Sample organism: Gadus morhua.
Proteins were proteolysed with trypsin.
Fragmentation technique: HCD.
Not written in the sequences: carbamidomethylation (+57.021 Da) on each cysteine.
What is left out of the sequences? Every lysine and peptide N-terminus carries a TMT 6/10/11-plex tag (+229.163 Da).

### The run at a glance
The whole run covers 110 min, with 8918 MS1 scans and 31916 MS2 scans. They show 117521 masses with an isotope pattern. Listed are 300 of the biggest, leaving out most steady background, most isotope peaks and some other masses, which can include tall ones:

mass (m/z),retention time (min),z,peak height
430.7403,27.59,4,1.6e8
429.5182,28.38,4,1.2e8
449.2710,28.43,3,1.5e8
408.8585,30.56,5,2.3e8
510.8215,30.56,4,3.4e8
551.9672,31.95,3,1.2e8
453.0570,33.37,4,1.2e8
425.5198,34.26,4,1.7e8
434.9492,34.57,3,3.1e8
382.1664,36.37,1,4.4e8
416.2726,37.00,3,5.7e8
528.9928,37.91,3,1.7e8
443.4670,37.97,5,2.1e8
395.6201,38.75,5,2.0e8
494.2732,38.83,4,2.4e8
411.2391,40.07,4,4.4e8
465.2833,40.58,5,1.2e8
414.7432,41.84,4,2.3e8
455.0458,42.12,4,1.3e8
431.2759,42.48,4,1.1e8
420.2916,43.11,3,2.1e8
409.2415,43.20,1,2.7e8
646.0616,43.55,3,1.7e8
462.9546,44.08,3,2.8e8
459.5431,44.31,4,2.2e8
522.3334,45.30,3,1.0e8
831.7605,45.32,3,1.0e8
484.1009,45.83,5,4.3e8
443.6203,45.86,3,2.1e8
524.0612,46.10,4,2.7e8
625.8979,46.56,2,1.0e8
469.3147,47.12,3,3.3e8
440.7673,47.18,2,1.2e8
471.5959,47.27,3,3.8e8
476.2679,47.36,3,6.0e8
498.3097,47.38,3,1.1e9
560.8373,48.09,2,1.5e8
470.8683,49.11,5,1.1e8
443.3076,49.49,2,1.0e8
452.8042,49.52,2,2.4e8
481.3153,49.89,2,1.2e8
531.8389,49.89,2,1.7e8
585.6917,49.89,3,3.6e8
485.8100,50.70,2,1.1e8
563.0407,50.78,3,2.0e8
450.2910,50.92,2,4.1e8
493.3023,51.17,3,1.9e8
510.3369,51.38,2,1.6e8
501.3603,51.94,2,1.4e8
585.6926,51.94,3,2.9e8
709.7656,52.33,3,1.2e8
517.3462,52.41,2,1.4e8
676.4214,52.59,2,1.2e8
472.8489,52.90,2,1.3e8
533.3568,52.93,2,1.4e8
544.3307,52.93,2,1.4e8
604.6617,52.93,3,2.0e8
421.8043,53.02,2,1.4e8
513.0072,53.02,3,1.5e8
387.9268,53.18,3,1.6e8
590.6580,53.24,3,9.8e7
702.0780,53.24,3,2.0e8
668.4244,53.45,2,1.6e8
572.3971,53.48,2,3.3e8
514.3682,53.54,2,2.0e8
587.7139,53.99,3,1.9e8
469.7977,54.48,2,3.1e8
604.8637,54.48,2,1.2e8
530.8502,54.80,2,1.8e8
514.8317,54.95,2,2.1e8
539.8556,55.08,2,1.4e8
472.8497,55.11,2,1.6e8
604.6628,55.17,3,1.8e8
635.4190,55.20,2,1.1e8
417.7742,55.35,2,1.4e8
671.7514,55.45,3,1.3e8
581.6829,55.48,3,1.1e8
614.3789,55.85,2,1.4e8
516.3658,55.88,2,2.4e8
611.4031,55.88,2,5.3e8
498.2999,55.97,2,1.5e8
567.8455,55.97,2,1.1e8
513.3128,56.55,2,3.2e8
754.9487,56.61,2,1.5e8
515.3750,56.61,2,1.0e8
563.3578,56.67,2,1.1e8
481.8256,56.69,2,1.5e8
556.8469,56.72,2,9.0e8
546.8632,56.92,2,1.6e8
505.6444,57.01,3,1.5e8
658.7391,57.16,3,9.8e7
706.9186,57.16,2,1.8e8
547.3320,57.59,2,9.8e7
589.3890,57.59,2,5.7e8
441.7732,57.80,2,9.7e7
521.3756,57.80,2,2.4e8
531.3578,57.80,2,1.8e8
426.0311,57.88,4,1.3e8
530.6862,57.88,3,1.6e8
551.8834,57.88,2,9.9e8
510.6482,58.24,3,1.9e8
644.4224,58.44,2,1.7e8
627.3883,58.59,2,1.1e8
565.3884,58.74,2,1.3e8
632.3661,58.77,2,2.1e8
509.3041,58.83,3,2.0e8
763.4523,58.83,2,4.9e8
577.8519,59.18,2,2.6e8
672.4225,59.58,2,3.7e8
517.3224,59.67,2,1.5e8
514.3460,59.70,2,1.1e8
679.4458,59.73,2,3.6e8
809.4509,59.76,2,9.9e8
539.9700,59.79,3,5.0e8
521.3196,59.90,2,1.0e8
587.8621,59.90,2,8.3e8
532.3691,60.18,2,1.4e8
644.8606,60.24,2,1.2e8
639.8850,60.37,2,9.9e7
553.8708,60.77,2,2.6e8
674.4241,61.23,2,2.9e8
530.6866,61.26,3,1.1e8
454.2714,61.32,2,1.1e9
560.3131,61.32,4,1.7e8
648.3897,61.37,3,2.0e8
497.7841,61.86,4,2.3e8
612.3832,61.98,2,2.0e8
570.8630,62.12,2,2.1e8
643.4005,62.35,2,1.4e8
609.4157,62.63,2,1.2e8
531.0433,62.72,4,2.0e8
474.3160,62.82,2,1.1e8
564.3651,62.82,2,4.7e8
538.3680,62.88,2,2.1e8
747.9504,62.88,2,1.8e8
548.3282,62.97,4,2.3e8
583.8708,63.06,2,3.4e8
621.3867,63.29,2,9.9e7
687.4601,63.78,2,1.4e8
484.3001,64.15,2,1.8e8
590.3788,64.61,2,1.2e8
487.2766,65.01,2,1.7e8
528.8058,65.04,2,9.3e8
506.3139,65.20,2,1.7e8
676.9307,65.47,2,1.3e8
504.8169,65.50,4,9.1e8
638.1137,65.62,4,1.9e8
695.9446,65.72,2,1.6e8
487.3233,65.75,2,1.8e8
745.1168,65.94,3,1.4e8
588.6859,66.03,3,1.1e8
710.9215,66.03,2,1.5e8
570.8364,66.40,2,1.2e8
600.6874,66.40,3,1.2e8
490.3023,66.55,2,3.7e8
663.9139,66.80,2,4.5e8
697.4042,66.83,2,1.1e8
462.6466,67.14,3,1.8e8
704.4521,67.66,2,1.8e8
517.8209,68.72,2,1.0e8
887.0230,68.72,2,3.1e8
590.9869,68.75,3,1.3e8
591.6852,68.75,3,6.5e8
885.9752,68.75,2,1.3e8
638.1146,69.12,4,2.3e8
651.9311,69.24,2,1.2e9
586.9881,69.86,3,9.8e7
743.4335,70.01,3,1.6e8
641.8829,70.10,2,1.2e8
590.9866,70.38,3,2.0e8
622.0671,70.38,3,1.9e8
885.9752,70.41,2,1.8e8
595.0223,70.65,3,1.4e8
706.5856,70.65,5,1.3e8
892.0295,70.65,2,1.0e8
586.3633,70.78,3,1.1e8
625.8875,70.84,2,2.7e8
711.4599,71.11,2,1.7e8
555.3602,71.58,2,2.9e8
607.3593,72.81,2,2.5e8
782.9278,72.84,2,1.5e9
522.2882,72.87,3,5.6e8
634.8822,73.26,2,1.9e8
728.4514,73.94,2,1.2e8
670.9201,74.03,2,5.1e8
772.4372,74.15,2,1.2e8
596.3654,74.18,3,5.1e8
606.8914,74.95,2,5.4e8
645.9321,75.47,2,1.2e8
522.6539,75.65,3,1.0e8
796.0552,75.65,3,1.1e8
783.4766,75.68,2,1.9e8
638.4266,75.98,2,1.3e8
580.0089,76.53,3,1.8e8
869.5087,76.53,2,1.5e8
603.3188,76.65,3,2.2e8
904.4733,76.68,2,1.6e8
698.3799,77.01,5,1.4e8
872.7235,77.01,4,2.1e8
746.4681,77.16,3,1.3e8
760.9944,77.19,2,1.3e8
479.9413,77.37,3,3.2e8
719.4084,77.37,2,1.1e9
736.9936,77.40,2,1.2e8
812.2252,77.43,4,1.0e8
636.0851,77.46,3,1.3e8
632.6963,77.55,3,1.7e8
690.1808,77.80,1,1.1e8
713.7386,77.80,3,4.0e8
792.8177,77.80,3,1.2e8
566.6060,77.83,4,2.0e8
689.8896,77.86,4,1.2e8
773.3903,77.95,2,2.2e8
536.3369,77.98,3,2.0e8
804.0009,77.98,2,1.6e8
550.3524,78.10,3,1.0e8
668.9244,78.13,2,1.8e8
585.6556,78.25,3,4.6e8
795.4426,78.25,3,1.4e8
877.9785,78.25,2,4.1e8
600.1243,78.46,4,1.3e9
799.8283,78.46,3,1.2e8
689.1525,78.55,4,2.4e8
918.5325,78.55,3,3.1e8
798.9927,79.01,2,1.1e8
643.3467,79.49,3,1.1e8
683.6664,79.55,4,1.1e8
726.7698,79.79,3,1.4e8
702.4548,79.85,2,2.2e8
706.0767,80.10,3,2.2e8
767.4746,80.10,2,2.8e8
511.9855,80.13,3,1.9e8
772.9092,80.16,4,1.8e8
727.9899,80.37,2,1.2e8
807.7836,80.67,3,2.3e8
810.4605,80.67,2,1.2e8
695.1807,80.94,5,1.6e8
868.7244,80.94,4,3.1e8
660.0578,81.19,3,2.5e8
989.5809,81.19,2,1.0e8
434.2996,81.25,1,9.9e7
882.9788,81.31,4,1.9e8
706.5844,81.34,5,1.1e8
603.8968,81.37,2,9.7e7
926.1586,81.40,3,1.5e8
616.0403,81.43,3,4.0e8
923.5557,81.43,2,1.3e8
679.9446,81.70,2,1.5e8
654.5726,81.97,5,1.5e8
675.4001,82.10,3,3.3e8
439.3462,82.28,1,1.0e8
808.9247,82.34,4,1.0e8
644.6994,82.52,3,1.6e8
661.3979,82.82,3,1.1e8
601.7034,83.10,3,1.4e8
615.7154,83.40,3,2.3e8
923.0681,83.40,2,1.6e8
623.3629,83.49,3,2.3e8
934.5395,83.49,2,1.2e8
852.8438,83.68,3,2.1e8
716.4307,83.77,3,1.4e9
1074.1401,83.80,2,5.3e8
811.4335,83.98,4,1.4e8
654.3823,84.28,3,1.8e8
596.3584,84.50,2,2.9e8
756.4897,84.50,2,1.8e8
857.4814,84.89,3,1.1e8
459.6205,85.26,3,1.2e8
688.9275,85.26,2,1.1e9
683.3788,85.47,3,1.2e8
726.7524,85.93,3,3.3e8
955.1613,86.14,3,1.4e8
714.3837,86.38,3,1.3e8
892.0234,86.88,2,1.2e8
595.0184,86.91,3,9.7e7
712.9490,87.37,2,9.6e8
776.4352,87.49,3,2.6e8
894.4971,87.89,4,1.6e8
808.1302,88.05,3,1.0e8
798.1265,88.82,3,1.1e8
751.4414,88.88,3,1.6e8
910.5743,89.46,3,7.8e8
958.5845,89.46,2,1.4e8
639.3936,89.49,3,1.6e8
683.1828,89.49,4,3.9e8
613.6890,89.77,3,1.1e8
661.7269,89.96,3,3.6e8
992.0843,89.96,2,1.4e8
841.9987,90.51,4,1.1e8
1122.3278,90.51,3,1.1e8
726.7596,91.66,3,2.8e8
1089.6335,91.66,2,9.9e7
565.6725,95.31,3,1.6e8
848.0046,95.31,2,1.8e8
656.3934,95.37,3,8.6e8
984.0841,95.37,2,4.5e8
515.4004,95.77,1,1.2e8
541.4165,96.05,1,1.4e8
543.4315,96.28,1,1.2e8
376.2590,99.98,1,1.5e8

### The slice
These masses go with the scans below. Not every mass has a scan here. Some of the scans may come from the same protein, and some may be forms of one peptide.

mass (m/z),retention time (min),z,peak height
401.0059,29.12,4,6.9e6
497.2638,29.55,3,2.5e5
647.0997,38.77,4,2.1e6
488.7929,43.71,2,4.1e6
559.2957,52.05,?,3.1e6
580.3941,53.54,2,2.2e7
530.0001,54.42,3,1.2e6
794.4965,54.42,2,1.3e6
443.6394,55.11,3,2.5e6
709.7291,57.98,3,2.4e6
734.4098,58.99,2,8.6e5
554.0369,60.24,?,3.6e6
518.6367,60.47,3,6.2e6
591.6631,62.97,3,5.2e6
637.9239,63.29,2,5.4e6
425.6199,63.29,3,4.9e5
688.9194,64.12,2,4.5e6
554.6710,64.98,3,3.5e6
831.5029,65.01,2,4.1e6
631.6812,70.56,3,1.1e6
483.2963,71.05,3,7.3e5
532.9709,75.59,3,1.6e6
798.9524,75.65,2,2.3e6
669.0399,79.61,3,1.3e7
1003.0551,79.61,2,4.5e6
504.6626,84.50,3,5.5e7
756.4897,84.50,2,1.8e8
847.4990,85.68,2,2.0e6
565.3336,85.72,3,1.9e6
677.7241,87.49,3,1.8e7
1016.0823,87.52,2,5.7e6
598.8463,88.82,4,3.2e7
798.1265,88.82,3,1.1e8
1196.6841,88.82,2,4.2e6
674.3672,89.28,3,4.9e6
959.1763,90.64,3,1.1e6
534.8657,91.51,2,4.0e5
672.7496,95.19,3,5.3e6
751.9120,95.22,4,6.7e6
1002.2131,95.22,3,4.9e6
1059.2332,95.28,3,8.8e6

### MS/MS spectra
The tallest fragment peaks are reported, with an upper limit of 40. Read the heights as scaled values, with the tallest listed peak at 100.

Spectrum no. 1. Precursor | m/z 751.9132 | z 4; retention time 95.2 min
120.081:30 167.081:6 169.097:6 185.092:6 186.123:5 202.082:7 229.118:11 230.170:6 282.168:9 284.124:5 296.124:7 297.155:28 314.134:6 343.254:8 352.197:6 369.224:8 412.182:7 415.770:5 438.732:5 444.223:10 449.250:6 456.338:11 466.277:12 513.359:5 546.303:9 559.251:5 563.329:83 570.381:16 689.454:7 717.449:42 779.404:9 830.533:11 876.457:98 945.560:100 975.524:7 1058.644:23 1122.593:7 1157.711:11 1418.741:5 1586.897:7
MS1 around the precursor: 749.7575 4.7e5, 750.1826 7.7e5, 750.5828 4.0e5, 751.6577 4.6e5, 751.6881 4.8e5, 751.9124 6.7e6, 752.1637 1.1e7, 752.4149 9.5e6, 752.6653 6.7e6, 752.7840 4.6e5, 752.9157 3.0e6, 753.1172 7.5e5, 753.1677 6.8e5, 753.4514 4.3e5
Putative peptide: LIGGFLDIVSNIDPAQFVPSEPPPPR, 99%
Fragment assignments: 120.081: imm(F), 167.081: int(PS-H2O), 169.097: int(PA), 185.092: int(PS), 202.082: int(SN), 229.118: int(LD), 230.170: intact tag, 282.168: y5^2, 284.124: int(DPA), 296.124: int(PSE-H2O), 297.155: int(PAQ), 314.134: int(PSE), 343.254: b1, 352.197: y3-NH3, 369.224: y3, 412.182: int(DPAQ), 438.732: y8^2, 444.223: int(PAQF), 449.250: y4-NH3, 456.338: b2, 466.277: y4, 513.359: b3, 546.303: y5-NH3, 563.329: y5, 570.381: b4, 689.454: a5, 717.449: b5, 779.404: y7, 830.533: b6, 876.457: y8, 945.560: b7, 975.524: y9, 1058.644: b8, 1122.593: y10, 1157.711: b9, 1418.741: y13, 1586.897: b13

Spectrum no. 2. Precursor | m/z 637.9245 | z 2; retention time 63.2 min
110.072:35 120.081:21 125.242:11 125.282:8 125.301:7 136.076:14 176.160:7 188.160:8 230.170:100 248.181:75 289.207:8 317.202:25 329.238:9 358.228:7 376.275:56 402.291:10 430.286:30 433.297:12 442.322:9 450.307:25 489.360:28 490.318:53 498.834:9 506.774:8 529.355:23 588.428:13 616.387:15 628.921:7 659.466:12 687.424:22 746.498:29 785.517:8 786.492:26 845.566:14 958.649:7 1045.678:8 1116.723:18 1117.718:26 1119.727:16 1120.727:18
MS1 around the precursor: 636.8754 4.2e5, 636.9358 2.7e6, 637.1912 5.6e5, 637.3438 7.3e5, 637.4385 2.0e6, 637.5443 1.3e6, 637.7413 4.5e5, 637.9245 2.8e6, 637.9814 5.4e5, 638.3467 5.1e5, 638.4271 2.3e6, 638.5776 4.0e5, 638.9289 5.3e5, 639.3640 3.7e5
Putative peptide: SLVSAVLK, 99%
Fragment assignments: 230.170: intact tag, 289.207: a1, 317.202: b1, 376.275: y1, 402.291: a2, 430.286: b2, 489.360: y2, 529.355: b3, 588.428: y3, 616.387: b4, 628.921: precursor-H2O^2, 659.466: y4, 687.424: b5, 746.498: y5, 786.492: b6, 845.566: y6, 958.649: y7

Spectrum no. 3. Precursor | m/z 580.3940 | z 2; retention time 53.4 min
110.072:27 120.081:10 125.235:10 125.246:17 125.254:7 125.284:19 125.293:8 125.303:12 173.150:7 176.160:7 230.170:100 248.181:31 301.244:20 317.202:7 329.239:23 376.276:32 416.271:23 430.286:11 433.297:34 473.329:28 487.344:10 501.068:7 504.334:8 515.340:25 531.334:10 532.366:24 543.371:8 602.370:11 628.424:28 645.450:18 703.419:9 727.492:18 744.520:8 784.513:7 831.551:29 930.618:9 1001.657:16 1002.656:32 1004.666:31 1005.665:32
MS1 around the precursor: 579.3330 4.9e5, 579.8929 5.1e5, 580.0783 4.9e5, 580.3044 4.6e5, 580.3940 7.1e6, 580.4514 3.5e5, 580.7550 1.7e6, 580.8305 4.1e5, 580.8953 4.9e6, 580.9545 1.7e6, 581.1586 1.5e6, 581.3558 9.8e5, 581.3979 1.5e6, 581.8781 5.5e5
Putative peptide: SIIALGK, 65%; else another sequence or form, 35%
Fragment assignments: 230.170: intact tag, 317.202: b1, 376.276: y1, 416.271: y2-NH3, 430.286: b2, 433.297: y2, 543.371: b3, 727.492: b5, 784.513: b6

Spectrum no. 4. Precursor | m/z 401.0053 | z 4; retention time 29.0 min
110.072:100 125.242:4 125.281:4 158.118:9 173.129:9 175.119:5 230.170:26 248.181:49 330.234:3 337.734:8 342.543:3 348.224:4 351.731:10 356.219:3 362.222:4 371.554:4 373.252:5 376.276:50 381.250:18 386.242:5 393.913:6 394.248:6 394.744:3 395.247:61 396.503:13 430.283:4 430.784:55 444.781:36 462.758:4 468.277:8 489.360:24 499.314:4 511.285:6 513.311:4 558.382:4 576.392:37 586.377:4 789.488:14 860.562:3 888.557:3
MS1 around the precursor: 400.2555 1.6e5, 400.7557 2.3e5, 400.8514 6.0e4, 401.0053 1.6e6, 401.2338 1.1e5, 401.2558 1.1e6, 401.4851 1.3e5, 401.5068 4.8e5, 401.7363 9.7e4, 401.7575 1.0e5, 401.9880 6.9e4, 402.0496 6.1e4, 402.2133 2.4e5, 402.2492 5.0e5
Putative peptide: KDSVSLHK, 80%; else another sequence or form, 20%
Fragment assignments: 110.072: imm(H), 230.170: intact tag, 348.224: y4-H2O^2, 351.731: b2^2, 376.276: y1, 386.242: b3-H2O^2, 395.247: b3^2, 396.503: precursor-H2O^4, 444.781: b4^2, 789.488: b3, 860.562: a4, 888.557: b4

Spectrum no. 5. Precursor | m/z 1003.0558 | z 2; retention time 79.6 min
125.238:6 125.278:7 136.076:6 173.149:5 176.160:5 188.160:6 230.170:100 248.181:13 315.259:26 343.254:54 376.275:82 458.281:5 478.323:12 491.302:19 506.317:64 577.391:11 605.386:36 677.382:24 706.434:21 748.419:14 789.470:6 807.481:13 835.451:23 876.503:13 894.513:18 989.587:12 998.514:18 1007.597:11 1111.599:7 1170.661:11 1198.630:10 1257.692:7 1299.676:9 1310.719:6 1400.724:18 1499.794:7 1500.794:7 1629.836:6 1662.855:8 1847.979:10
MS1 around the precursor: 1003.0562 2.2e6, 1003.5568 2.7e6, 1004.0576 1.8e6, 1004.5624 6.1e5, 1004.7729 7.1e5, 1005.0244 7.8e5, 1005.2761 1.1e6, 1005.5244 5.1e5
Putative peptide: LYVTTSLYSAWDK, 99%
Fragment assignments: 136.076: imm(Y), 230.170: intact tag, 315.259: a1, 343.254: b1, 376.275: y1, 478.323: a2, 491.302: y2, 506.317: b2, 577.391: a3, 605.386: b3, 677.382: y3, 706.434: b4, 748.419: y4, 789.470: b5-H2O, 807.481: b5, 835.451: y5, 876.503: b6-H2O, 894.513: b6, 989.587: b7-H2O, 998.514: y6, 1007.597: b7, 1111.599: y7, 1170.661: b8, 1198.630: y8, 1257.692: b9, 1299.676: y9, 1310.719: b10-H2O, 1400.724: y10, 1499.794: y11, 1500.794: y11 iso1, 1629.836: b12, 1662.855: y12

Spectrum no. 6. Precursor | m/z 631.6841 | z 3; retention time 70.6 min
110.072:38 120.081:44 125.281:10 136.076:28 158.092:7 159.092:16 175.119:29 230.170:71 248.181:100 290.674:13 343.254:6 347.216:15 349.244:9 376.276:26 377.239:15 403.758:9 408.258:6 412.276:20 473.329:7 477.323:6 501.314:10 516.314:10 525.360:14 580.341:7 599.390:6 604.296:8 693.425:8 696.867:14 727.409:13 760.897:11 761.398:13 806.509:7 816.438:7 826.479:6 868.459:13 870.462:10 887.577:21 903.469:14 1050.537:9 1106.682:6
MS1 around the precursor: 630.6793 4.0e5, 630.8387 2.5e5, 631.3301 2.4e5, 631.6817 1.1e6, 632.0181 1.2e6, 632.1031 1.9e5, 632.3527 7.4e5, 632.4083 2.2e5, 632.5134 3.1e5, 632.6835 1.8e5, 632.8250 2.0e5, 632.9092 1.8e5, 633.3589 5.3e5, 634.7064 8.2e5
Putative peptide: FRPNVFSWEQVVR, 98%
Fragment assignments: 120.081: imm(F), 158.092: y1-NH3, 159.092: imm(W), 175.119: y1, 230.170: intact tag, 349.244: a1, 377.239: b1, 501.314: y4, 516.314: b2-NH3, 696.867: b9^2, 727.409: b4-NH3, 760.897: b10^2, 761.398: b10^2 iso1, 816.438: y6, 826.479: b5-NH3, 903.469: y7, 1050.537: y8

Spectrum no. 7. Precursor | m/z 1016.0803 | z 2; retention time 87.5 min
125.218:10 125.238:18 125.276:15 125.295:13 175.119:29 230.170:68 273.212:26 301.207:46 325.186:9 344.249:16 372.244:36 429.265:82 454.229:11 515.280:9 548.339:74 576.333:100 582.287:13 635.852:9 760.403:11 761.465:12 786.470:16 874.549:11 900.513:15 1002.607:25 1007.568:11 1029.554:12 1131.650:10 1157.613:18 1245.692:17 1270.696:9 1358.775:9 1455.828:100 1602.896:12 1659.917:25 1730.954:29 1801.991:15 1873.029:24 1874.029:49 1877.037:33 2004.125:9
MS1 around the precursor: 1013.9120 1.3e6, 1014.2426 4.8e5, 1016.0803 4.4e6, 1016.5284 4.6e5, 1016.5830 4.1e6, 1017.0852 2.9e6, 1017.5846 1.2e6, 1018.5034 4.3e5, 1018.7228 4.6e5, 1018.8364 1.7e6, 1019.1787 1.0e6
Putative peptide: AAGFPLNEQLFNLIVR, 99%
Fragment assignments: 175.119: y1, 230.170: intact tag, 273.212: a1, 301.207: b1, 325.186: int(PLN), 344.249: a2, 372.244: b2, 429.265: b3, 454.229: int(PLNE), 548.339: a4, 576.333: b4, 582.287: int(PLNEQ), 761.465: y6, 786.470: b6, 874.549: y7, 900.513: b7, 1002.607: y8, 1007.568: precursor-NH3^2, 1029.554: b8, 1131.650: y9, 1157.613: b9, 1245.692: y10, 1270.696: b10, 1358.775: y11, 1455.828: y12, 1602.896: y13, 1659.917: y14, 1730.954: y15

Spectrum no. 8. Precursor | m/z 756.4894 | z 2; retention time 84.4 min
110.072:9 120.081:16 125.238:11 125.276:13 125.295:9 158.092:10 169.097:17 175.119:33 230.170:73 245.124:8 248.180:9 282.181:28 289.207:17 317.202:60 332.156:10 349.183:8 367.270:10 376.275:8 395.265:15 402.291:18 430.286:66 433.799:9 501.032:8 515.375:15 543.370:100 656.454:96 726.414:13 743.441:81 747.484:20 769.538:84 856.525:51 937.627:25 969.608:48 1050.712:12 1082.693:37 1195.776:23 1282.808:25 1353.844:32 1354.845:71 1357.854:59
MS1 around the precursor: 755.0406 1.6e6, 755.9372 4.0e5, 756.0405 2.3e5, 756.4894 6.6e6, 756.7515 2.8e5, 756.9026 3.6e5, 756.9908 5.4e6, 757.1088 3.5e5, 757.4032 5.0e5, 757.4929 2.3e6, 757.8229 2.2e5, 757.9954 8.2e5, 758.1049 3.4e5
Putative peptide: SLLILPALISSR, 99%
Fragment assignments: 158.092: y1-NH3, 169.097: int(PA), 175.119: y1, 230.170: intact tag, 245.124: y2-NH3, 282.181: int(LPA), 289.207: a1, 317.202: b1, 332.156: y3-NH3, 349.183: y3, 395.265: int(ILPA), 402.291: a2, 430.286: b2, 515.375: a3, 543.370: b3, 656.454: b4, 726.414: y7-NH3, 743.441: y7, 747.484: precursor-H2O^2, 769.538: b5, 856.525: y8, 937.627: b7, 969.608: y9, 1050.712: b8, 1082.693: y10, 1195.776: y11

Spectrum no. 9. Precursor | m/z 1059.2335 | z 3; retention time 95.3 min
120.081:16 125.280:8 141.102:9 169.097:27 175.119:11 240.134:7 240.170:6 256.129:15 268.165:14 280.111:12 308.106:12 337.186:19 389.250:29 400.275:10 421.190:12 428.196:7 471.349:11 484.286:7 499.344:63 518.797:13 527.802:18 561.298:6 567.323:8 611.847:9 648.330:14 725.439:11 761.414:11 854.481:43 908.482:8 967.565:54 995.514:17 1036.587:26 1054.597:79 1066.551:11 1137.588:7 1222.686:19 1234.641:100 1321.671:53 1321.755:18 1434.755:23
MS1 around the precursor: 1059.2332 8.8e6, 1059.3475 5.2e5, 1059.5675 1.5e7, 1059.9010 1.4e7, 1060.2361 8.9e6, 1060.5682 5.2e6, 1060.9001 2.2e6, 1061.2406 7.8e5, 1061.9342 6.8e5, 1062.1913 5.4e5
Putative peptide: LGVPEEISPAVCFLLSPAASFISGDTLR, 99%
Fragment assignments: 120.081: imm(F), 141.102: int(PA-CO), 169.097: int(PA), 175.119: y1, 240.134: int(PAA), 256.129: int(SPA), 268.165: int(PAV), 280.111: int(CF-CO), 308.106: int(CF), 389.250: y3, 400.275: b2, 421.190: int(CFL), 428.196: int(PAVC), 471.349: a3, 499.344: b3, 561.298: y5, 648.330: y6, 725.439: b5, 761.414: y7, 854.481: b6, 908.482: y8, 967.565: b7, 995.514: y9, 1036.587: b8-H2O, 1054.597: b8, 1066.551: y10, 1137.588: y11, 1222.686: b10, 1234.641: y12, 1321.671: y13, 1321.755: b11, 1434.755: y14

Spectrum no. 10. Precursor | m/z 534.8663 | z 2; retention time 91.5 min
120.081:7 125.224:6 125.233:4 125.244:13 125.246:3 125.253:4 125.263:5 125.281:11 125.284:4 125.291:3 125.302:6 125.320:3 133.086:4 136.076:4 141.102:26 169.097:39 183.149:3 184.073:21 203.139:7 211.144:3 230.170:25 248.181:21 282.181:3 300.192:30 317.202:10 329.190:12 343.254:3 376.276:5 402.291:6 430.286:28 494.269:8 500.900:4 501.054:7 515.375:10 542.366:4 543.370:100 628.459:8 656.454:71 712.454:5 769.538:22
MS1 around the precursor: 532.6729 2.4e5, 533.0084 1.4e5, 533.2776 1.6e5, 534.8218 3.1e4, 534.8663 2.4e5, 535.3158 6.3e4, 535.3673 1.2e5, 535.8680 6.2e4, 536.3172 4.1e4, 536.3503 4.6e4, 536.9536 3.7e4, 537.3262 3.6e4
Compared with scan 8, this peptide measures about 443.25 Da lighter. The peaks in common include scan 8's b1, b2, b3, b4 and b5. Moved by the same mass: scan 8's y7 to 300.192 (y3 here).
Putative peptide: SLLILPAL, 99%
Fragment assignments: 141.102: int(PA-CO), 169.097: int(PA), 183.149: int(LP-CO), 203.139: y2, 211.144: int(LP), 230.170: intact tag, 282.181: y3-H2O, 300.192: y3, 317.202: b1, 402.291: a2, 430.286: b2, 515.375: a3, 543.370: b3, 628.459: a4, 656.454: b4, 769.538: b5

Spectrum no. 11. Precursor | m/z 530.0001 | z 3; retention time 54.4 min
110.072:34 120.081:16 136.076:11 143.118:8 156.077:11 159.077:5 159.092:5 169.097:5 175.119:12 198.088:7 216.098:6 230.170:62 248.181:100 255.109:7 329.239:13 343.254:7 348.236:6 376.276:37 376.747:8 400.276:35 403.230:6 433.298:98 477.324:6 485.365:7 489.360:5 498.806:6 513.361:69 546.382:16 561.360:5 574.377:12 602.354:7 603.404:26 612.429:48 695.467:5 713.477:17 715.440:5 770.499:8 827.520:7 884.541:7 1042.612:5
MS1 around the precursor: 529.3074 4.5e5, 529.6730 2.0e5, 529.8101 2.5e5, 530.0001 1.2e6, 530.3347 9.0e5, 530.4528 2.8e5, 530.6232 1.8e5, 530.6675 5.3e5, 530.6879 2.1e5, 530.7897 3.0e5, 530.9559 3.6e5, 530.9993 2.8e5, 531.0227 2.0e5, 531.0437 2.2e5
Putative peptide: VAIVTGGGTGIGK, 99%
Fragment assignments: 159.077: int(TG), 198.088: int(TGG-H2O), 216.098: int(TGG), 230.170: intact tag, 329.239: b1, 376.276: y1, 400.276: b2, 433.298: y2, 485.365: a3, 513.361: b3, 546.382: y3, 603.404: y4, 612.429: b4, 695.467: b5-H2O, 713.477: b5, 770.499: b6, 827.520: b7, 884.541: b8, 1042.612: b10

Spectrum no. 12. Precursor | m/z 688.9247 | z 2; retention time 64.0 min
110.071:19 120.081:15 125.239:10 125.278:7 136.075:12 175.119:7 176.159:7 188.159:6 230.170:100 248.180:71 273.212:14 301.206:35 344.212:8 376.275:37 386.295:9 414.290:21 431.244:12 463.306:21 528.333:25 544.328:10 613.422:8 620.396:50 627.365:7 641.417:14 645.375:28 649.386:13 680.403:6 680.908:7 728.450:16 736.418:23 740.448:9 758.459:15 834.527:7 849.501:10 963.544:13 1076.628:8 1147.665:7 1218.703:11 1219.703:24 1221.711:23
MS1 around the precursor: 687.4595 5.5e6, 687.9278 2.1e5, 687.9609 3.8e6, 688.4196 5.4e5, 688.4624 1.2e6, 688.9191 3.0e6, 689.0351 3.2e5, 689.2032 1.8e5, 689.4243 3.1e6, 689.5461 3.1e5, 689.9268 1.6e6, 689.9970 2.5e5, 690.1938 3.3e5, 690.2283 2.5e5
Putative peptide: AINLSWSK, 90%
Fragment assignments: 230.170: intact tag, 273.212: a1, 301.206: b1, 376.275: y1, 386.295: a2, 414.290: b2, 463.306: y2, 528.333: b3, 613.422: a4, 641.417: b4, 649.386: y3, 680.403: precursor-NH3^2, 680.908: precursor-NH3^2 iso1, 728.450: b5, 736.418: y4, 849.501: y5, 963.544: y6, 1076.628: y7

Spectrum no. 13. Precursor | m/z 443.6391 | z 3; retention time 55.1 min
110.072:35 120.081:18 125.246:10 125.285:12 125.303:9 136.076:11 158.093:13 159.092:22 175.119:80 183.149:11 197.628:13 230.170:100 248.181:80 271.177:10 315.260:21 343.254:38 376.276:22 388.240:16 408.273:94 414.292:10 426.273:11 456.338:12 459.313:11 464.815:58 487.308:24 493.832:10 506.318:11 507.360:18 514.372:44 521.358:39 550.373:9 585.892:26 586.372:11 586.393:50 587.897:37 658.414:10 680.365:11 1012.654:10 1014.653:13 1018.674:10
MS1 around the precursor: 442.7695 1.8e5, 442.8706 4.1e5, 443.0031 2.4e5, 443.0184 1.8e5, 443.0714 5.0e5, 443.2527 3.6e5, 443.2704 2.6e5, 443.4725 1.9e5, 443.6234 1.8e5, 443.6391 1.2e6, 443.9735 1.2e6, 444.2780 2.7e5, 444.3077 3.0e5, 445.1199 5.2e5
Putative peptide: IKDLIIR, 98%
Fragment assignments: 158.093: y1-NH3, 175.119: y1, 230.170: intact tag, 271.177: y2-NH3, 315.260: a1, 343.254: b1, 408.273: b3^2, 464.815: b4^2, 493.832: y6^2, 514.372: y4, 521.358: b5^2, 586.372: int(KDL)

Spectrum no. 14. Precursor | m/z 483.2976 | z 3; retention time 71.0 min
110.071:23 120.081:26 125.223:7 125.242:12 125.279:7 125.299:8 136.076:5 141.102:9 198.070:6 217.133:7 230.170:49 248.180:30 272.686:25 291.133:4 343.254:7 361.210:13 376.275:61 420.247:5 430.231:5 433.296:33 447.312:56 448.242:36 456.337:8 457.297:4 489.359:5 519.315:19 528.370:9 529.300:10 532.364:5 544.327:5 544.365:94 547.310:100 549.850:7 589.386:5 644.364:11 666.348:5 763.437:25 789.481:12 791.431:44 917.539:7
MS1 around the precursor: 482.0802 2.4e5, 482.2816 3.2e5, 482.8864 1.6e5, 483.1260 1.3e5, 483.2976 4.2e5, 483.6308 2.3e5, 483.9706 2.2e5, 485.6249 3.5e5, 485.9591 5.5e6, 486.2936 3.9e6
Putative peptide: MSVPFIPAK, 99%
Fragment assignments: 120.081: imm(F), 230.170: intact tag, 272.686: y3^2, 361.210: b1, 376.275: y1, 420.247: a2, 430.231: b2-H2O, 447.312: y2, 448.242: b2, 519.315: a3, 529.300: b3-H2O, 544.365: y3, 547.310: b3, 644.364: b4, 763.437: a5, 791.431: b5

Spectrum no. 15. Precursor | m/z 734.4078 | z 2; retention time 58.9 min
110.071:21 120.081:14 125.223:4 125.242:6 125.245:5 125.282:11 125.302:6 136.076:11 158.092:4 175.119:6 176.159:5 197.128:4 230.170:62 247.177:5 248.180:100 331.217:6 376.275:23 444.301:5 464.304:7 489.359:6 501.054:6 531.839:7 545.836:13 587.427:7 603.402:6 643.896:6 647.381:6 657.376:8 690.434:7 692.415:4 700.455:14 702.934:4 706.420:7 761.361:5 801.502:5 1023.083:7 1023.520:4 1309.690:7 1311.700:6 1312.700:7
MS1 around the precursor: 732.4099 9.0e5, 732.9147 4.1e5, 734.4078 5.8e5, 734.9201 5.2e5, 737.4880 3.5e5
Putative peptide: TLFTLGQSAGSR isolated at M+1, 60%; else another sequence or form, 40%
Fragment assignments: 120.081: imm(F), 158.092: y1-NH3, 175.119: y1, 230.170: intact tag, 331.217: b1, 444.301: b2, 692.415: b4, 1023.520: y10

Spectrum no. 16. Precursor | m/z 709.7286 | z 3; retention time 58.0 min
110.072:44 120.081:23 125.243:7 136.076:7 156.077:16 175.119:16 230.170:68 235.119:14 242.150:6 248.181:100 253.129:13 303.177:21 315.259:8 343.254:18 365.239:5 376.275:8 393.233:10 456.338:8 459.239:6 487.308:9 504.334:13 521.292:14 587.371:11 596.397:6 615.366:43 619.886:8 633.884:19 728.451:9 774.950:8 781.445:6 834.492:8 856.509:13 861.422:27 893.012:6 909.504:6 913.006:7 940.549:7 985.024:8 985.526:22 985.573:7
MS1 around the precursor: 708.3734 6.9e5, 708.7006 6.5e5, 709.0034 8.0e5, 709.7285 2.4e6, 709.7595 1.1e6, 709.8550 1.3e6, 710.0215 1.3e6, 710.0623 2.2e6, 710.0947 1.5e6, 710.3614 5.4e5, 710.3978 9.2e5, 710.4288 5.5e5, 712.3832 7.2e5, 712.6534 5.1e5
Putative peptide: YQLFQKPANFEQR, 99%
Fragment assignments: 120.081: imm(F), 136.076: imm(Y), 175.119: y1, 230.170: intact tag, 303.177: y2, 365.239: a1, 393.233: b1, 521.292: b2, 633.884: b6^2, 774.950: b9^2, 781.445: b4, 861.422: y7, 909.504: b5, 913.006: b11^2

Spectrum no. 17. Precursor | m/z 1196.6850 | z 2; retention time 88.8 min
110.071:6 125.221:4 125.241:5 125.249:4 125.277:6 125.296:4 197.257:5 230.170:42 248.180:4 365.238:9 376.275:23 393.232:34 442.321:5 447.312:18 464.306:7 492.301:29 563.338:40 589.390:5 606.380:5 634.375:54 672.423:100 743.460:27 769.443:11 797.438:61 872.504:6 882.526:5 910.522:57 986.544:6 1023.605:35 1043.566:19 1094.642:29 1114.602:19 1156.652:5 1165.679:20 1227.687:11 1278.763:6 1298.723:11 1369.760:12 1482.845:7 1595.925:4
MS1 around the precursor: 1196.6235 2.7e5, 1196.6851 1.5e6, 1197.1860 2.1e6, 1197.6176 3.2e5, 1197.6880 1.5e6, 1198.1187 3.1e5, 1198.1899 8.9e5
Putative peptide: YVAAYLLAALAGNEAPQAK, 99%
Fragment assignments: 230.170: intact tag, 365.238: a1, 376.275: y1, 393.232: b1, 447.312: y2, 464.306: a2, 492.301: b2, 563.338: b3, 606.380: a4, 634.375: b4, 672.423: y4, 743.460: y5, 769.443: a5, 797.438: b5, 872.504: y6, 882.526: a6, 910.522: b6, 986.544: y7, 1023.605: b7, 1043.566: y8, 1094.642: b8, 1114.602: y9, 1165.679: b9, 1227.687: y10, 1278.763: b10, 1298.723: y11, 1369.760: y12, 1482.845: y13, 1595.925: y14

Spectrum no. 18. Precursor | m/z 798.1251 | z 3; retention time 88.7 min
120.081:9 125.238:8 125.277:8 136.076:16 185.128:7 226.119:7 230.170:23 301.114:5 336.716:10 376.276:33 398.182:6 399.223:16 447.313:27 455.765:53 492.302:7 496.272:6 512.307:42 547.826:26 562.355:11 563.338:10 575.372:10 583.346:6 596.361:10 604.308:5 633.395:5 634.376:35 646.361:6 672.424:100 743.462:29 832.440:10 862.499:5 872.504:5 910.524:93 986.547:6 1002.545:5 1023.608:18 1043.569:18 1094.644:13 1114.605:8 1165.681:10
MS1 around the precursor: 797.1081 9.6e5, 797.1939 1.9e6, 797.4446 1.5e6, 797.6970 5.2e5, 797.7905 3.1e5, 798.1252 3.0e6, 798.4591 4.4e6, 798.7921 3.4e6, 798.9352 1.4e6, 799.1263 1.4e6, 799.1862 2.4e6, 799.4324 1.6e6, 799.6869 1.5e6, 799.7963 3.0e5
Same neutral mass as scan 17, at another charge and at about the same time. Recurring here: scan 17's y1, y2, y4, y5, y6, y7, y8 and y9.
Putative peptide: YVAAYLLAALAGNEAPQAK, 99%
Fragment assignments: 136.076: imm(Y), 185.128: int(LA), 226.119: int(PQ), 230.170: intact tag, 301.114: int(GNE), 336.716: y4^2, 376.276: y1, 447.313: y2, 492.302: b2, 563.338: b3, 575.372: y3, 634.376: b4, 672.424: y4, 743.462: y5, 872.504: y6, 910.524: b6, 986.547: y7, 1023.608: b7, 1043.569: y8, 1094.644: b8, 1114.605: y9, 1165.681: b9

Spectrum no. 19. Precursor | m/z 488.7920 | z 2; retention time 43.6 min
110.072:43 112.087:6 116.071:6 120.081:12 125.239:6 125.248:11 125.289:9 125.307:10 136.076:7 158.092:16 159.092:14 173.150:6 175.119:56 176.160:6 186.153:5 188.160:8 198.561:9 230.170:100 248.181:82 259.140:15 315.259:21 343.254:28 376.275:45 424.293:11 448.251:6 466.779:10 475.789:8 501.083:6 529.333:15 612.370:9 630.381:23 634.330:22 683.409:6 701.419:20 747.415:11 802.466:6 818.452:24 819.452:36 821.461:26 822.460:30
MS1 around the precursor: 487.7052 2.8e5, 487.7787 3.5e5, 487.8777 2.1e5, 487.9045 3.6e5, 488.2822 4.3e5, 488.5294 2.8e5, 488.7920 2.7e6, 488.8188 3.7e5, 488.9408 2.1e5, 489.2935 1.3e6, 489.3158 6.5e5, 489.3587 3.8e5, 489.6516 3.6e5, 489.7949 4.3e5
Putative peptide: LVGMATR, 60%; else another sequence or form, 40%
Fragment assignments: 112.087: imm(R-NH3), 158.092: y1-NH3, 175.119: y1, 230.170: intact tag, 259.140: y2-NH3, 315.259: a1, 343.254: b1, 612.370: b4-H2O, 630.381: b4, 634.330: y6, 683.409: b5-H2O, 701.419: b5, 802.466: b6

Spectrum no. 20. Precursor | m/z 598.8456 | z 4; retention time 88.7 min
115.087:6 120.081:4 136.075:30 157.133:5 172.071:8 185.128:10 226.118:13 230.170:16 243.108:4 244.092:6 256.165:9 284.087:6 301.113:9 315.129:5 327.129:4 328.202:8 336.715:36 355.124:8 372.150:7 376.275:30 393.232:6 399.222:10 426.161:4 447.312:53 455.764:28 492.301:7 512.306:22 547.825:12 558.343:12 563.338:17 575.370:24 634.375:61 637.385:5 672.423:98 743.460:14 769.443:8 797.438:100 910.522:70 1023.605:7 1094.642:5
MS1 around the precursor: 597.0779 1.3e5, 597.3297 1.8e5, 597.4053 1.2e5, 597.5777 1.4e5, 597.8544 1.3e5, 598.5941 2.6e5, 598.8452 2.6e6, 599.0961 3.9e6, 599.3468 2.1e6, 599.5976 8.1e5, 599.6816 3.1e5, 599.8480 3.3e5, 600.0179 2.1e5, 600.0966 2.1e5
The same neutral mass as scan 18, at another charge and at about the same time. Shared peaks include scan 18's b7, b8, y1, y2, y3, y4, y4^2 and y5.
Putative peptide: YVAAYLLAALAGNEAPQAK, 99%
Fragment assignments: 136.075: imm(Y), 157.133: int(LA-CO), 172.071: int(GN), 185.128: int(LA), 226.118: int(PQ), 230.170: intact tag, 243.108: int(AGN), 244.092: int(NE), 256.165: int(LAA), 301.113: int(GNE), 315.129: int(NEA), 328.202: y4-NH3^2, 336.715: y4^2, 372.150: int(AGNE), 376.275: y1, 393.232: b1, 447.312: y2, 492.301: b2, 558.343: y3-NH3, 563.338: b3, 575.370: y3, 634.375: b4, 672.423: y4, 743.460: y5, 769.443: a5, 797.438: b5, 910.522: b6, 1023.605: b7, 1094.642: b8

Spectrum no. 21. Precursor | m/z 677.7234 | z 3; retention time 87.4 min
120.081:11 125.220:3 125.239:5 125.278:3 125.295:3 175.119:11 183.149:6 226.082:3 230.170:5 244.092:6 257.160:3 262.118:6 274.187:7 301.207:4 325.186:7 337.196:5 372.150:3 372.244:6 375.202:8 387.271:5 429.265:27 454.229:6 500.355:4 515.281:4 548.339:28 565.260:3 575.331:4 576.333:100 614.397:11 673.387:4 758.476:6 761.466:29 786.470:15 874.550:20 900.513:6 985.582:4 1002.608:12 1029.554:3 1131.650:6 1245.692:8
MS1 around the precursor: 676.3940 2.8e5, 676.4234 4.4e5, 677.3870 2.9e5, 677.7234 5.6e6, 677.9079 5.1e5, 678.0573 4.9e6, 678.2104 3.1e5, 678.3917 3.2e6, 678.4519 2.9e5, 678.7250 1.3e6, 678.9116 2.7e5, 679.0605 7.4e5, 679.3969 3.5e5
Same neutral mass as scan 7, in a different charge state and at about the same time. Recurring here: scan 7's b7, b8, y1, y6, y7, y8, y9 and y10.
Putative peptide: AAGFPLNEQLFNLIVR, 99%
Fragment assignments: 120.081: imm(F), 175.119: y1, 226.082: int(NE-H2O), 230.170: intact tag, 244.092: int(NE), 257.160: y2-NH3, 262.118: int(FN), 274.187: y2, 301.207: b1, 325.186: int(PLN), 372.150: int(NEQ), 372.244: b2, 375.202: int(LFN), 387.271: y3, 429.265: b3, 454.229: int(PLNE), 500.355: y4, 548.339: a4, 576.333: b4, 614.397: y5, 673.387: b5, 758.476: a6, 761.466: y6, 786.470: b6, 874.550: y7, 900.513: b7, 985.582: y8-NH3, 1002.608: y8, 1029.554: b8, 1131.650: y9, 1245.692: y10

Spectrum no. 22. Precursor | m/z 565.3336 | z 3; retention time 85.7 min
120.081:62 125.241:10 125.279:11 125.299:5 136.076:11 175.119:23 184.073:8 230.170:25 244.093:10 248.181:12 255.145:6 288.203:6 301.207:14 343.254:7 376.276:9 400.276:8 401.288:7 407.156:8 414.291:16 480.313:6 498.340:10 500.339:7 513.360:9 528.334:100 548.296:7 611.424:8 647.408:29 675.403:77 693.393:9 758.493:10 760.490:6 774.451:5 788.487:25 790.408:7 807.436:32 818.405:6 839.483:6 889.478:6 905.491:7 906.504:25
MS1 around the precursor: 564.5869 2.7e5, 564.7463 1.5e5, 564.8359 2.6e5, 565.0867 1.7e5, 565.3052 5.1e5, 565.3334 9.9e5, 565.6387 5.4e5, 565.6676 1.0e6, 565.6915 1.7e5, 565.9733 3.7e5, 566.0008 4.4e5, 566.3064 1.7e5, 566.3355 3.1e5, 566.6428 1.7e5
Putative peptide: ALNFLVNEYLLR, 99%
Fragment assignments: 120.081: imm(F), 136.076: imm(Y), 175.119: y1, 230.170: intact tag, 244.093: int(NE), 288.203: y2, 301.207: b1, 401.288: y3, 407.156: int(NEY), 414.291: b2, 500.339: a3, 528.334: b3, 647.408: a4, 675.403: b4, 693.393: y5, 760.490: a5, 788.487: b5, 790.408: y6-NH3, 807.436: y6, 889.478: y7-NH3, 906.504: y7

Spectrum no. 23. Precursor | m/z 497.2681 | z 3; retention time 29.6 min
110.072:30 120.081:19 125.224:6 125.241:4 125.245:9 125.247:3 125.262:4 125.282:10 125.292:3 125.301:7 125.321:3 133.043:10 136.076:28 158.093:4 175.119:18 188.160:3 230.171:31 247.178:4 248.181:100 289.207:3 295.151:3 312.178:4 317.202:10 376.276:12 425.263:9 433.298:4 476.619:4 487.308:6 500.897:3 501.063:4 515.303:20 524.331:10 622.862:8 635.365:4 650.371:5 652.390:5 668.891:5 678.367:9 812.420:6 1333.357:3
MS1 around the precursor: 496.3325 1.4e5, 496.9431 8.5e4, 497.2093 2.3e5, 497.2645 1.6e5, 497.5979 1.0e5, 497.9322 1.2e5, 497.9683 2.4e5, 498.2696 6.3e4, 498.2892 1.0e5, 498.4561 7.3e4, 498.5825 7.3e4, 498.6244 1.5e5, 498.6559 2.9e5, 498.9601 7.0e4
Putative peptide: SPTYCQVIHR, 90%
Fragment assignments: 110.072: imm(H), 133.043: imm(C(cam)), 136.076: imm(Y), 158.093: y1-NH3, 175.119: y1, 230.171: intact tag, 289.207: a1, 295.151: y2-NH3, 312.178: y2, 317.202: b1, 425.263: y3, 487.308: a3, 515.303: b3, 524.331: y4, 635.365: y5-NH3, 650.371: a4, 652.390: y5, 678.367: b4, 812.420: y6

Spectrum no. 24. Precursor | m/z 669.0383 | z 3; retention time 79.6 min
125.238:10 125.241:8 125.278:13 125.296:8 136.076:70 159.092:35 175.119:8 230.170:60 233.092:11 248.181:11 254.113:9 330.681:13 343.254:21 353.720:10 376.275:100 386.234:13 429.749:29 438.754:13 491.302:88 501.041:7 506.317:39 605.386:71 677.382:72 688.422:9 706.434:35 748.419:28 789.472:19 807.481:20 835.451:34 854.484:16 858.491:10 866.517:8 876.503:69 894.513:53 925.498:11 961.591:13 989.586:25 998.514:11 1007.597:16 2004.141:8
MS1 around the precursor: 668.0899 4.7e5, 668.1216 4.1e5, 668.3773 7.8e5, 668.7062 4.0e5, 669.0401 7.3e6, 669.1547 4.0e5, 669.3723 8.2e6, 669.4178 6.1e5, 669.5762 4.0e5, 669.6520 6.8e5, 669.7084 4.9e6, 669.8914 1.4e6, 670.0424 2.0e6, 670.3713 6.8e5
Same neutral mass as scan 5, at another charge and at about the same time. The peaks in common include that scan's b6, b7, y1, y2, y3, y4, y5 and y6.
Putative peptide: LYVTTSLYSAWDK, 99%
Fragment assignments: 136.076: imm(Y), 159.092: imm(W), 230.170: intact tag, 330.681: y3-NH3^2, 343.254: b1, 376.275: y1, 491.302: y2, 506.317: b2, 605.386: b3, 677.382: y3, 688.422: b4-H2O, 706.434: b4, 748.419: y4, 789.472: b5-H2O, 807.481: b5, 835.451: y5, 866.517: a6, 876.503: b6-H2O, 894.513: b6, 989.586: b7-H2O, 998.514: y6, 1007.597: b7

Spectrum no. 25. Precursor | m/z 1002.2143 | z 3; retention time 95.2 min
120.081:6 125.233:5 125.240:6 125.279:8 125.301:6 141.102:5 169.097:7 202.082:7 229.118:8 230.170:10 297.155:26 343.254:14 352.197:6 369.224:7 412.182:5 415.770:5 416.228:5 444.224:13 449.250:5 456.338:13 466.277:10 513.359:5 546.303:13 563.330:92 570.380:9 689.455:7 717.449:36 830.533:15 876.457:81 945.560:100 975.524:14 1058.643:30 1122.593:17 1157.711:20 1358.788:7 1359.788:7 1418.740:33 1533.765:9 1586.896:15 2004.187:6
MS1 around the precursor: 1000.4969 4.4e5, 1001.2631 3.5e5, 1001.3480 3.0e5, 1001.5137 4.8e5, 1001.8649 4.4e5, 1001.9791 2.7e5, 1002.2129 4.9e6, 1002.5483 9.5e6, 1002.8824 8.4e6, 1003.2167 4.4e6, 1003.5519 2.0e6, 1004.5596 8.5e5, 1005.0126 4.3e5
The same neutral mass as scan 1, at another charge and at about the same time. Recurring here: that scan's b13, y3, y4, y5, y8, y9, y10 and y13.
Putative peptide: LIGGFLDIVSNIDPAQFVPSEPPPPR, 99%
Fragment assignments: 120.081: imm(F), 141.102: int(PA-CO), 169.097: int(PA), 202.082: int(SN), 229.118: int(LD), 230.170: intact tag, 297.155: int(PAQ), 343.254: b1, 352.197: y3-NH3, 369.224: y3, 412.182: int(DPAQ), 444.224: int(PAQF), 449.250: y4-NH3, 456.338: b2, 466.277: y4, 513.359: b3, 546.303: y5-NH3, 563.330: y5, 570.380: b4, 689.455: a5, 717.449: b5, 830.533: b6, 876.457: y8, 945.560: b7, 975.524: y9, 1058.643: b8, 1122.593: y10, 1157.711: b9, 1358.788: b11, 1359.788: b11 iso1, 1418.740: y13, 1533.765: y14, 1586.896: b13

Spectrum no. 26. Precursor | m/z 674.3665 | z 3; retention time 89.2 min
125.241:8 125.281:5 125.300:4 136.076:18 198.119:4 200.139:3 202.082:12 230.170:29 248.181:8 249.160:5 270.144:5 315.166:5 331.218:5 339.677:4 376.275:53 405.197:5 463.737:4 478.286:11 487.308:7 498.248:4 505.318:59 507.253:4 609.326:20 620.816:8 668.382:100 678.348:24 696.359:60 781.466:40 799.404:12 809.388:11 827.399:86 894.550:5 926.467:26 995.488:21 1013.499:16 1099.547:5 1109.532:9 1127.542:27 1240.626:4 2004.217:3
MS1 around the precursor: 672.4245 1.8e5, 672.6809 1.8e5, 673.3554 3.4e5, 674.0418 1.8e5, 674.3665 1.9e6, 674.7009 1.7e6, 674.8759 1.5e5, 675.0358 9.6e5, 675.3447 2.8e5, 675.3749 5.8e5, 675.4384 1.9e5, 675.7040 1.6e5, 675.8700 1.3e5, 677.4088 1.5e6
Putative peptide: TFMSMVSNLLYEK, 99%
Fragment assignments: 136.076: imm(Y), 202.082: int(SN), 230.170: intact tag, 315.166: int(SNL), 331.218: b1, 376.275: y1, 478.286: b2, 487.308: y2-H2O, 505.318: y2, 609.326: b3, 668.382: y3, 678.348: b4-H2O, 696.359: b4, 781.466: y4, 799.404: a5, 809.388: b5-H2O, 827.399: b5, 894.550: y5, 926.467: b6, 995.488: b7-H2O, 1013.499: b7, 1099.547: a8, 1109.532: b8-H2O, 1127.542: b8, 1240.626: b9

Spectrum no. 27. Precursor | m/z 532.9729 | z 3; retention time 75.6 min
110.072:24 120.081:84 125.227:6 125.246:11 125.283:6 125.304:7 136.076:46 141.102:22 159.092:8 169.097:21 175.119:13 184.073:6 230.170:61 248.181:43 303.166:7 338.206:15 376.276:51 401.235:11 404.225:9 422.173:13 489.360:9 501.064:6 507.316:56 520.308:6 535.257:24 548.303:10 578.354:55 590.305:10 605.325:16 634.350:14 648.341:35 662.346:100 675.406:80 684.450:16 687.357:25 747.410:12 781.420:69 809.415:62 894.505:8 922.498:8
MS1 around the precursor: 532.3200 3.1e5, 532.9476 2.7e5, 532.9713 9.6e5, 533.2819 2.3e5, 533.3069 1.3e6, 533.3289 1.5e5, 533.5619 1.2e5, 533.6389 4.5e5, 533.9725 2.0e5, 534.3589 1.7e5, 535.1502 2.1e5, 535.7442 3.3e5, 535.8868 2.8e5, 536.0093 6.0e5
Putative peptide: GGGFGGFLPAMK, 99%
Fragment assignments: 120.081: imm(F), 141.102: int(PA-CO), 169.097: int(PA), 230.170: intact tag, 338.206: y4^2, 376.276: y1, 401.235: b3, 507.316: y2, 520.308: a4, 548.303: b4, 578.354: y3, 605.325: b5, 634.350: a6, 662.346: b6, 675.406: y4, 781.420: a7, 809.415: b7, 894.505: a8, 922.498: b8

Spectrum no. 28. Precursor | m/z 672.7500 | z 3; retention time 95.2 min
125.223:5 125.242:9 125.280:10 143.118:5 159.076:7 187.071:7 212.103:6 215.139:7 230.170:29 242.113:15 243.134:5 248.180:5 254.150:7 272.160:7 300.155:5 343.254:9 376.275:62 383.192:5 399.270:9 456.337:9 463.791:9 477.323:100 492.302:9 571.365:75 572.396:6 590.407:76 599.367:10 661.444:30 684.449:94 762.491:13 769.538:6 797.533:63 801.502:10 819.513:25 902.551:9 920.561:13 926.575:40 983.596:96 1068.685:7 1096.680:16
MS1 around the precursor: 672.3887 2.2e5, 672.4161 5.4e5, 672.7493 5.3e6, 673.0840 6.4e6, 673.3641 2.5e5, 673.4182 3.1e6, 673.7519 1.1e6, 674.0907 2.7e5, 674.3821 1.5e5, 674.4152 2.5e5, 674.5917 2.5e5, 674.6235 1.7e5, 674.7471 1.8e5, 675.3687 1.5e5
Putative peptide: LLDLLEGLTGTALTK, 99%
Fragment assignments: 159.076: int(TG), 187.071: int(EG), 215.139: int(LT), 230.170: intact tag, 243.134: int(LE), 254.150: int(GLT-H2O), 272.160: int(GLT), 300.155: int(LEG), 343.254: b1, 376.275: y1, 456.337: b2, 477.323: y2, 571.365: b3, 572.396: y3-H2O, 590.407: y3, 661.444: y4, 684.449: b4, 762.491: y5, 769.538: a5, 797.533: b5, 801.502: y6-H2O, 819.513: y6, 902.551: y7-H2O, 920.561: y7, 926.575: b6, 983.596: b7, 1068.685: a8, 1096.680: b8

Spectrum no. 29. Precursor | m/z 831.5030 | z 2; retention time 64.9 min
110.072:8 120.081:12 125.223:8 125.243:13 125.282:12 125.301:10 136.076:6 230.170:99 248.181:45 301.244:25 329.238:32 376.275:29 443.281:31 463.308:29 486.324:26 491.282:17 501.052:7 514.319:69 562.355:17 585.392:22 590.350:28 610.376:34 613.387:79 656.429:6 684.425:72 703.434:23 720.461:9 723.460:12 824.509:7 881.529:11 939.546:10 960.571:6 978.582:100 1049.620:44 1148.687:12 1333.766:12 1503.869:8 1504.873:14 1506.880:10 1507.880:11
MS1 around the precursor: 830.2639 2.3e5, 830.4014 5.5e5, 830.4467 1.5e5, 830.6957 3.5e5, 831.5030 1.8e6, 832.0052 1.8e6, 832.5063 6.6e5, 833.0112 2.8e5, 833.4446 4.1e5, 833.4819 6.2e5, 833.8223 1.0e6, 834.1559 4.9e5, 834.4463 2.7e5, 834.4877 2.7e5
Putative peptide: VNAVAPGTIFSK, 99%
Fragment assignments: 120.081: imm(F), 230.170: intact tag, 301.244: a1, 329.238: b1, 376.275: y1, 443.281: b2, 463.308: y2, 486.324: a3, 514.319: b3, 585.392: a4, 610.376: y3, 613.387: b4, 656.429: a5, 684.425: b5, 723.460: y4, 824.509: y5, 881.529: y6, 939.546: b8, 960.571: y7-H2O, 978.582: y7, 1049.620: y8, 1148.687: y9, 1333.766: y11

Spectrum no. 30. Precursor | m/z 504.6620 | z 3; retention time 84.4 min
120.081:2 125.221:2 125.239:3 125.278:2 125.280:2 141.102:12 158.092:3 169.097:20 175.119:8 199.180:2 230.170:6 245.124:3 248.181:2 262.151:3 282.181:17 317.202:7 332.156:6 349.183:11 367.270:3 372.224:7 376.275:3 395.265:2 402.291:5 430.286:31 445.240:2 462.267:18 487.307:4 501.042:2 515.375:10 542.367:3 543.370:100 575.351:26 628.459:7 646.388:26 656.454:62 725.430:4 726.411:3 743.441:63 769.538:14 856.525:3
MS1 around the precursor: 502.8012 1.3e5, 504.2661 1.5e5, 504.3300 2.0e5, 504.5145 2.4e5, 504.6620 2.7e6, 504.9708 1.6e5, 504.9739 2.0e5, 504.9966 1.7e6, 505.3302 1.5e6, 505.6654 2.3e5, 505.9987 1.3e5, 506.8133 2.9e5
Same neutral mass as scan 8, in a different charge state and at about the same time. Recurring here: scan 8's b2, b3, b4, b5, y1, y3, y7 and y8.
Putative peptide: SLLILPALISSR, 99%
Fragment assignments: 141.102: int(PA-CO), 158.092: y1-NH3, 169.097: int(PA), 175.119: y1, 230.170: intact tag, 245.124: y2-NH3, 262.151: y2, 282.181: int(LPA), 317.202: b1, 332.156: y3-NH3, 349.183: y3, 372.224: y7^2, 395.265: int(ILPA), 402.291: a2, 430.286: b2, 445.240: y4-NH3, 462.267: y4, 515.375: a3, 543.370: b3, 575.351: y5, 628.459: a4, 646.388: y6, 656.454: b4, 725.430: y7-H2O, 726.411: y7-NH3, 743.441: y7, 769.538: b5, 856.525: y8

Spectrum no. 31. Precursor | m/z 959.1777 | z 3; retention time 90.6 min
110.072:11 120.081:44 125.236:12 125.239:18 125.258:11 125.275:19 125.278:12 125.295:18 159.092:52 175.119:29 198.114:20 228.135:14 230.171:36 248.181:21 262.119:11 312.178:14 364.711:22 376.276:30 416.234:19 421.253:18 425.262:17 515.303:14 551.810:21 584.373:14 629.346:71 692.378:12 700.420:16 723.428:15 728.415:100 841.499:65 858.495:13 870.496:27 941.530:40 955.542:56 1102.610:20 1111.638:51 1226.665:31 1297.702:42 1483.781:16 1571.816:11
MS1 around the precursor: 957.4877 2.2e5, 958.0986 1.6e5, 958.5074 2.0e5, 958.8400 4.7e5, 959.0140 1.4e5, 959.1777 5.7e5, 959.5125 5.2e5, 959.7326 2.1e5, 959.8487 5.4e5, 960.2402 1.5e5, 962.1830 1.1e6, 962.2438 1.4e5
Putative peptide: ADVNVLNFTTSWADGLAFNAILHR isolated at M+1, 99%
Fragment assignments: 110.072: imm(H), 120.081: imm(F), 159.092: imm(W), 175.119: y1, 228.135: int(LN), 230.171: intact tag, 262.119: int(NF), 312.178: y2, 416.234: b2, 425.262: y3, 515.303: b3, 629.346: b4, 700.420: a5, 723.428: y6, 728.415: b5, 841.499: b6, 870.496: y7, 941.530: y8, 955.542: b7, 1102.610: b8, 1111.638: y10, 1226.665: y11, 1297.702: y12, 1483.781: y13

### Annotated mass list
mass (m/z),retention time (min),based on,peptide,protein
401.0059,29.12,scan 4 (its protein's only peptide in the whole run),KDSVSLHK (uncertain),"usp24, if the peptide is right (rests on one peptide)"
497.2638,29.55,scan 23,SPTYCQVIHR,Methanethiol oxidase (A0A8C5BAN9)
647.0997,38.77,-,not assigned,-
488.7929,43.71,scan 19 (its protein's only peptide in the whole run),LVGMATR (uncertain),"BAZ2A, if the peptide is right (rests on one peptide)"
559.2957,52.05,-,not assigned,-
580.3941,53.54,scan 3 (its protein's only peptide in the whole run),SIIALGK (uncertain),"TMEM132D, if the peptide is right (rests on one peptide)"
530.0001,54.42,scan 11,VAIVTGGGTGIGK,Peroxisomal trans-2-enoyl-CoA reductase (A0A8C4Z2G5)
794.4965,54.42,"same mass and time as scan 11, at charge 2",VAIVTGGGTGIGK,Peroxisomal trans-2-enoyl-CoA reductase (A0A8C4Z2G5)
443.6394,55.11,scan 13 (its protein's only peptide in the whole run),IKDLIIR,"Medium-chain acyl-CoA ligase ACSF2, mitochondrial (A0A8C5CRQ2) (rests on one peptide)"
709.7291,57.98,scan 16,YQLFQKPANFEQR,Utrophin (A0A8C4ZWX4)
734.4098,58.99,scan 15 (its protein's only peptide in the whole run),TLFTLGQSAGSR isolated at M+1 (uncertain),"usp24, if the peptide is right (rests on one peptide)"
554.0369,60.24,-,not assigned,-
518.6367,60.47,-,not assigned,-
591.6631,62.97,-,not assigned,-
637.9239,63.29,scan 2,SLVSAVLK,Peroxisomal trans-2-enoyl-CoA reductase (A0A8C4Z2G5)
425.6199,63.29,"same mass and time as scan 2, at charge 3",SLVSAVLK,Peroxisomal trans-2-enoyl-CoA reductase (A0A8C4Z2G5)
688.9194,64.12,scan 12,AINLSWSK,Utrophin (A0A8C4ZWX4)
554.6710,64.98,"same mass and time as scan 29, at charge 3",VNAVAPGTIFSK,Peroxisomal trans-2-enoyl-CoA reductase (A0A8C4Z2G5)
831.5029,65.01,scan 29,VNAVAPGTIFSK,Peroxisomal trans-2-enoyl-CoA reductase (A0A8C4Z2G5)
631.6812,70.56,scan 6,FRPNVFSWEQVVR,Utrophin (A0A8C4ZWX4)
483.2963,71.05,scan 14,MSVPFIPAK,Peroxisomal trans-2-enoyl-CoA reductase (A0A8C4Z2G5)
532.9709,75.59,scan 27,GGGFGGFLPAMK,rtcb
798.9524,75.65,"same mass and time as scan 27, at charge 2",GGGFGGFLPAMK,rtcb
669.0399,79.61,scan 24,LYVTTSLYSAWDK,Methanethiol oxidase (A0A8C5BAN9)
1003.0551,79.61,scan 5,LYVTTSLYSAWDK,Methanethiol oxidase (A0A8C5BAN9)
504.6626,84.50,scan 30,SLLILPALISSR,Methanethiol oxidase (A0A8C5BAN9)
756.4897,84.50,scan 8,SLLILPALISSR,Methanethiol oxidase (A0A8C5BAN9)
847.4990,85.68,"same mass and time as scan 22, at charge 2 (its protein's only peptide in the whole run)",ALNFLVNEYLLR,relch (rests on one peptide)
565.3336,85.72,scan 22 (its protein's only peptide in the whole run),ALNFLVNEYLLR,relch (rests on one peptide)
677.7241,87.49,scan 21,AAGFPLNEQLFNLIVR,"a variant or close relative of Calpain, small subunit 1 a (A0A8C5FUT9)"
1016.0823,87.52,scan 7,AAGFPLNEQLFNLIVR,"a variant or close relative of Calpain, small subunit 1 a (A0A8C5FUT9)"
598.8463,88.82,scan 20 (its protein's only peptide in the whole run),YVAAYLLAALAGNEAPQAK,Large ribosomal subunit protein P2 (A0A8C4ZT25) (rests on one peptide)
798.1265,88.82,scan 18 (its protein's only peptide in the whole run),YVAAYLLAALAGNEAPQAK,Large ribosomal subunit protein P2 (A0A8C4ZT25) (rests on one peptide)
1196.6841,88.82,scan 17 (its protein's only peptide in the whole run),YVAAYLLAALAGNEAPQAK,Large ribosomal subunit protein P2 (A0A8C4ZT25) (rests on one peptide)
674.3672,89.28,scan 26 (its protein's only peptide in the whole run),TFMSMVSNLLYEK,psmb3 (rests on one peptide)
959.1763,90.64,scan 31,ADVNVLNFTTSWADGLAFNAILHR isolated at M+1,Utrophin (A0A8C4ZWX4)
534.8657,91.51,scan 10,SLLILPAL,Methanethiol oxidase (A0A8C5BAN9)
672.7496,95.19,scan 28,LLDLLEGLTGTALTK,Utrophin (A0A8C4ZWX4)
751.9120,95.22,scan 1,LIGGFLDIVSNIDPAQFVPSEPPPPR,"Calpain, small subunit 1 a (A0A8C5FUT9)"
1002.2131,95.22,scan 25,LIGGFLDIVSNIDPAQFVPSEPPPPR,"Calpain, small subunit 1 a (A0A8C5FUT9)"
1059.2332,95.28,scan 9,LGVPEEISPAVCFLLSPAASFISGDTLR,Peroxisomal trans-2-enoyl-CoA reductase (A0A8C4Z2G5)

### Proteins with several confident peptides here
- Scans 1, 7, 21 and 25: 2 peptides of Calpain, small subunit 1 a (A0A8C5FUT9) or of its close relatives.
- Scans 2, 9, 11, 14 and 29: 5 peptides of Peroxisomal trans-2-enoyl-CoA reductase (A0A8C4Z2G5). These scans cover residues 22-34, 91-98, 198-209, 225-233 and 235-262 of its 305 residues.
- Scans 5, 8, 10, 23, 24 and 30: 4 peptides of Methanethiol oxidase (A0A8C5BAN9). These scans cover residues 35-44, 74-85 and 403-415 of its 476 residues.
- Scans 6, 12, 16, 28 and 31: 5 peptides of Utrophin (A0A8C4ZWX4). These scans cover residues 62-76, 164-200, 1167-1179 and 1847-1854 of its 3087 residues.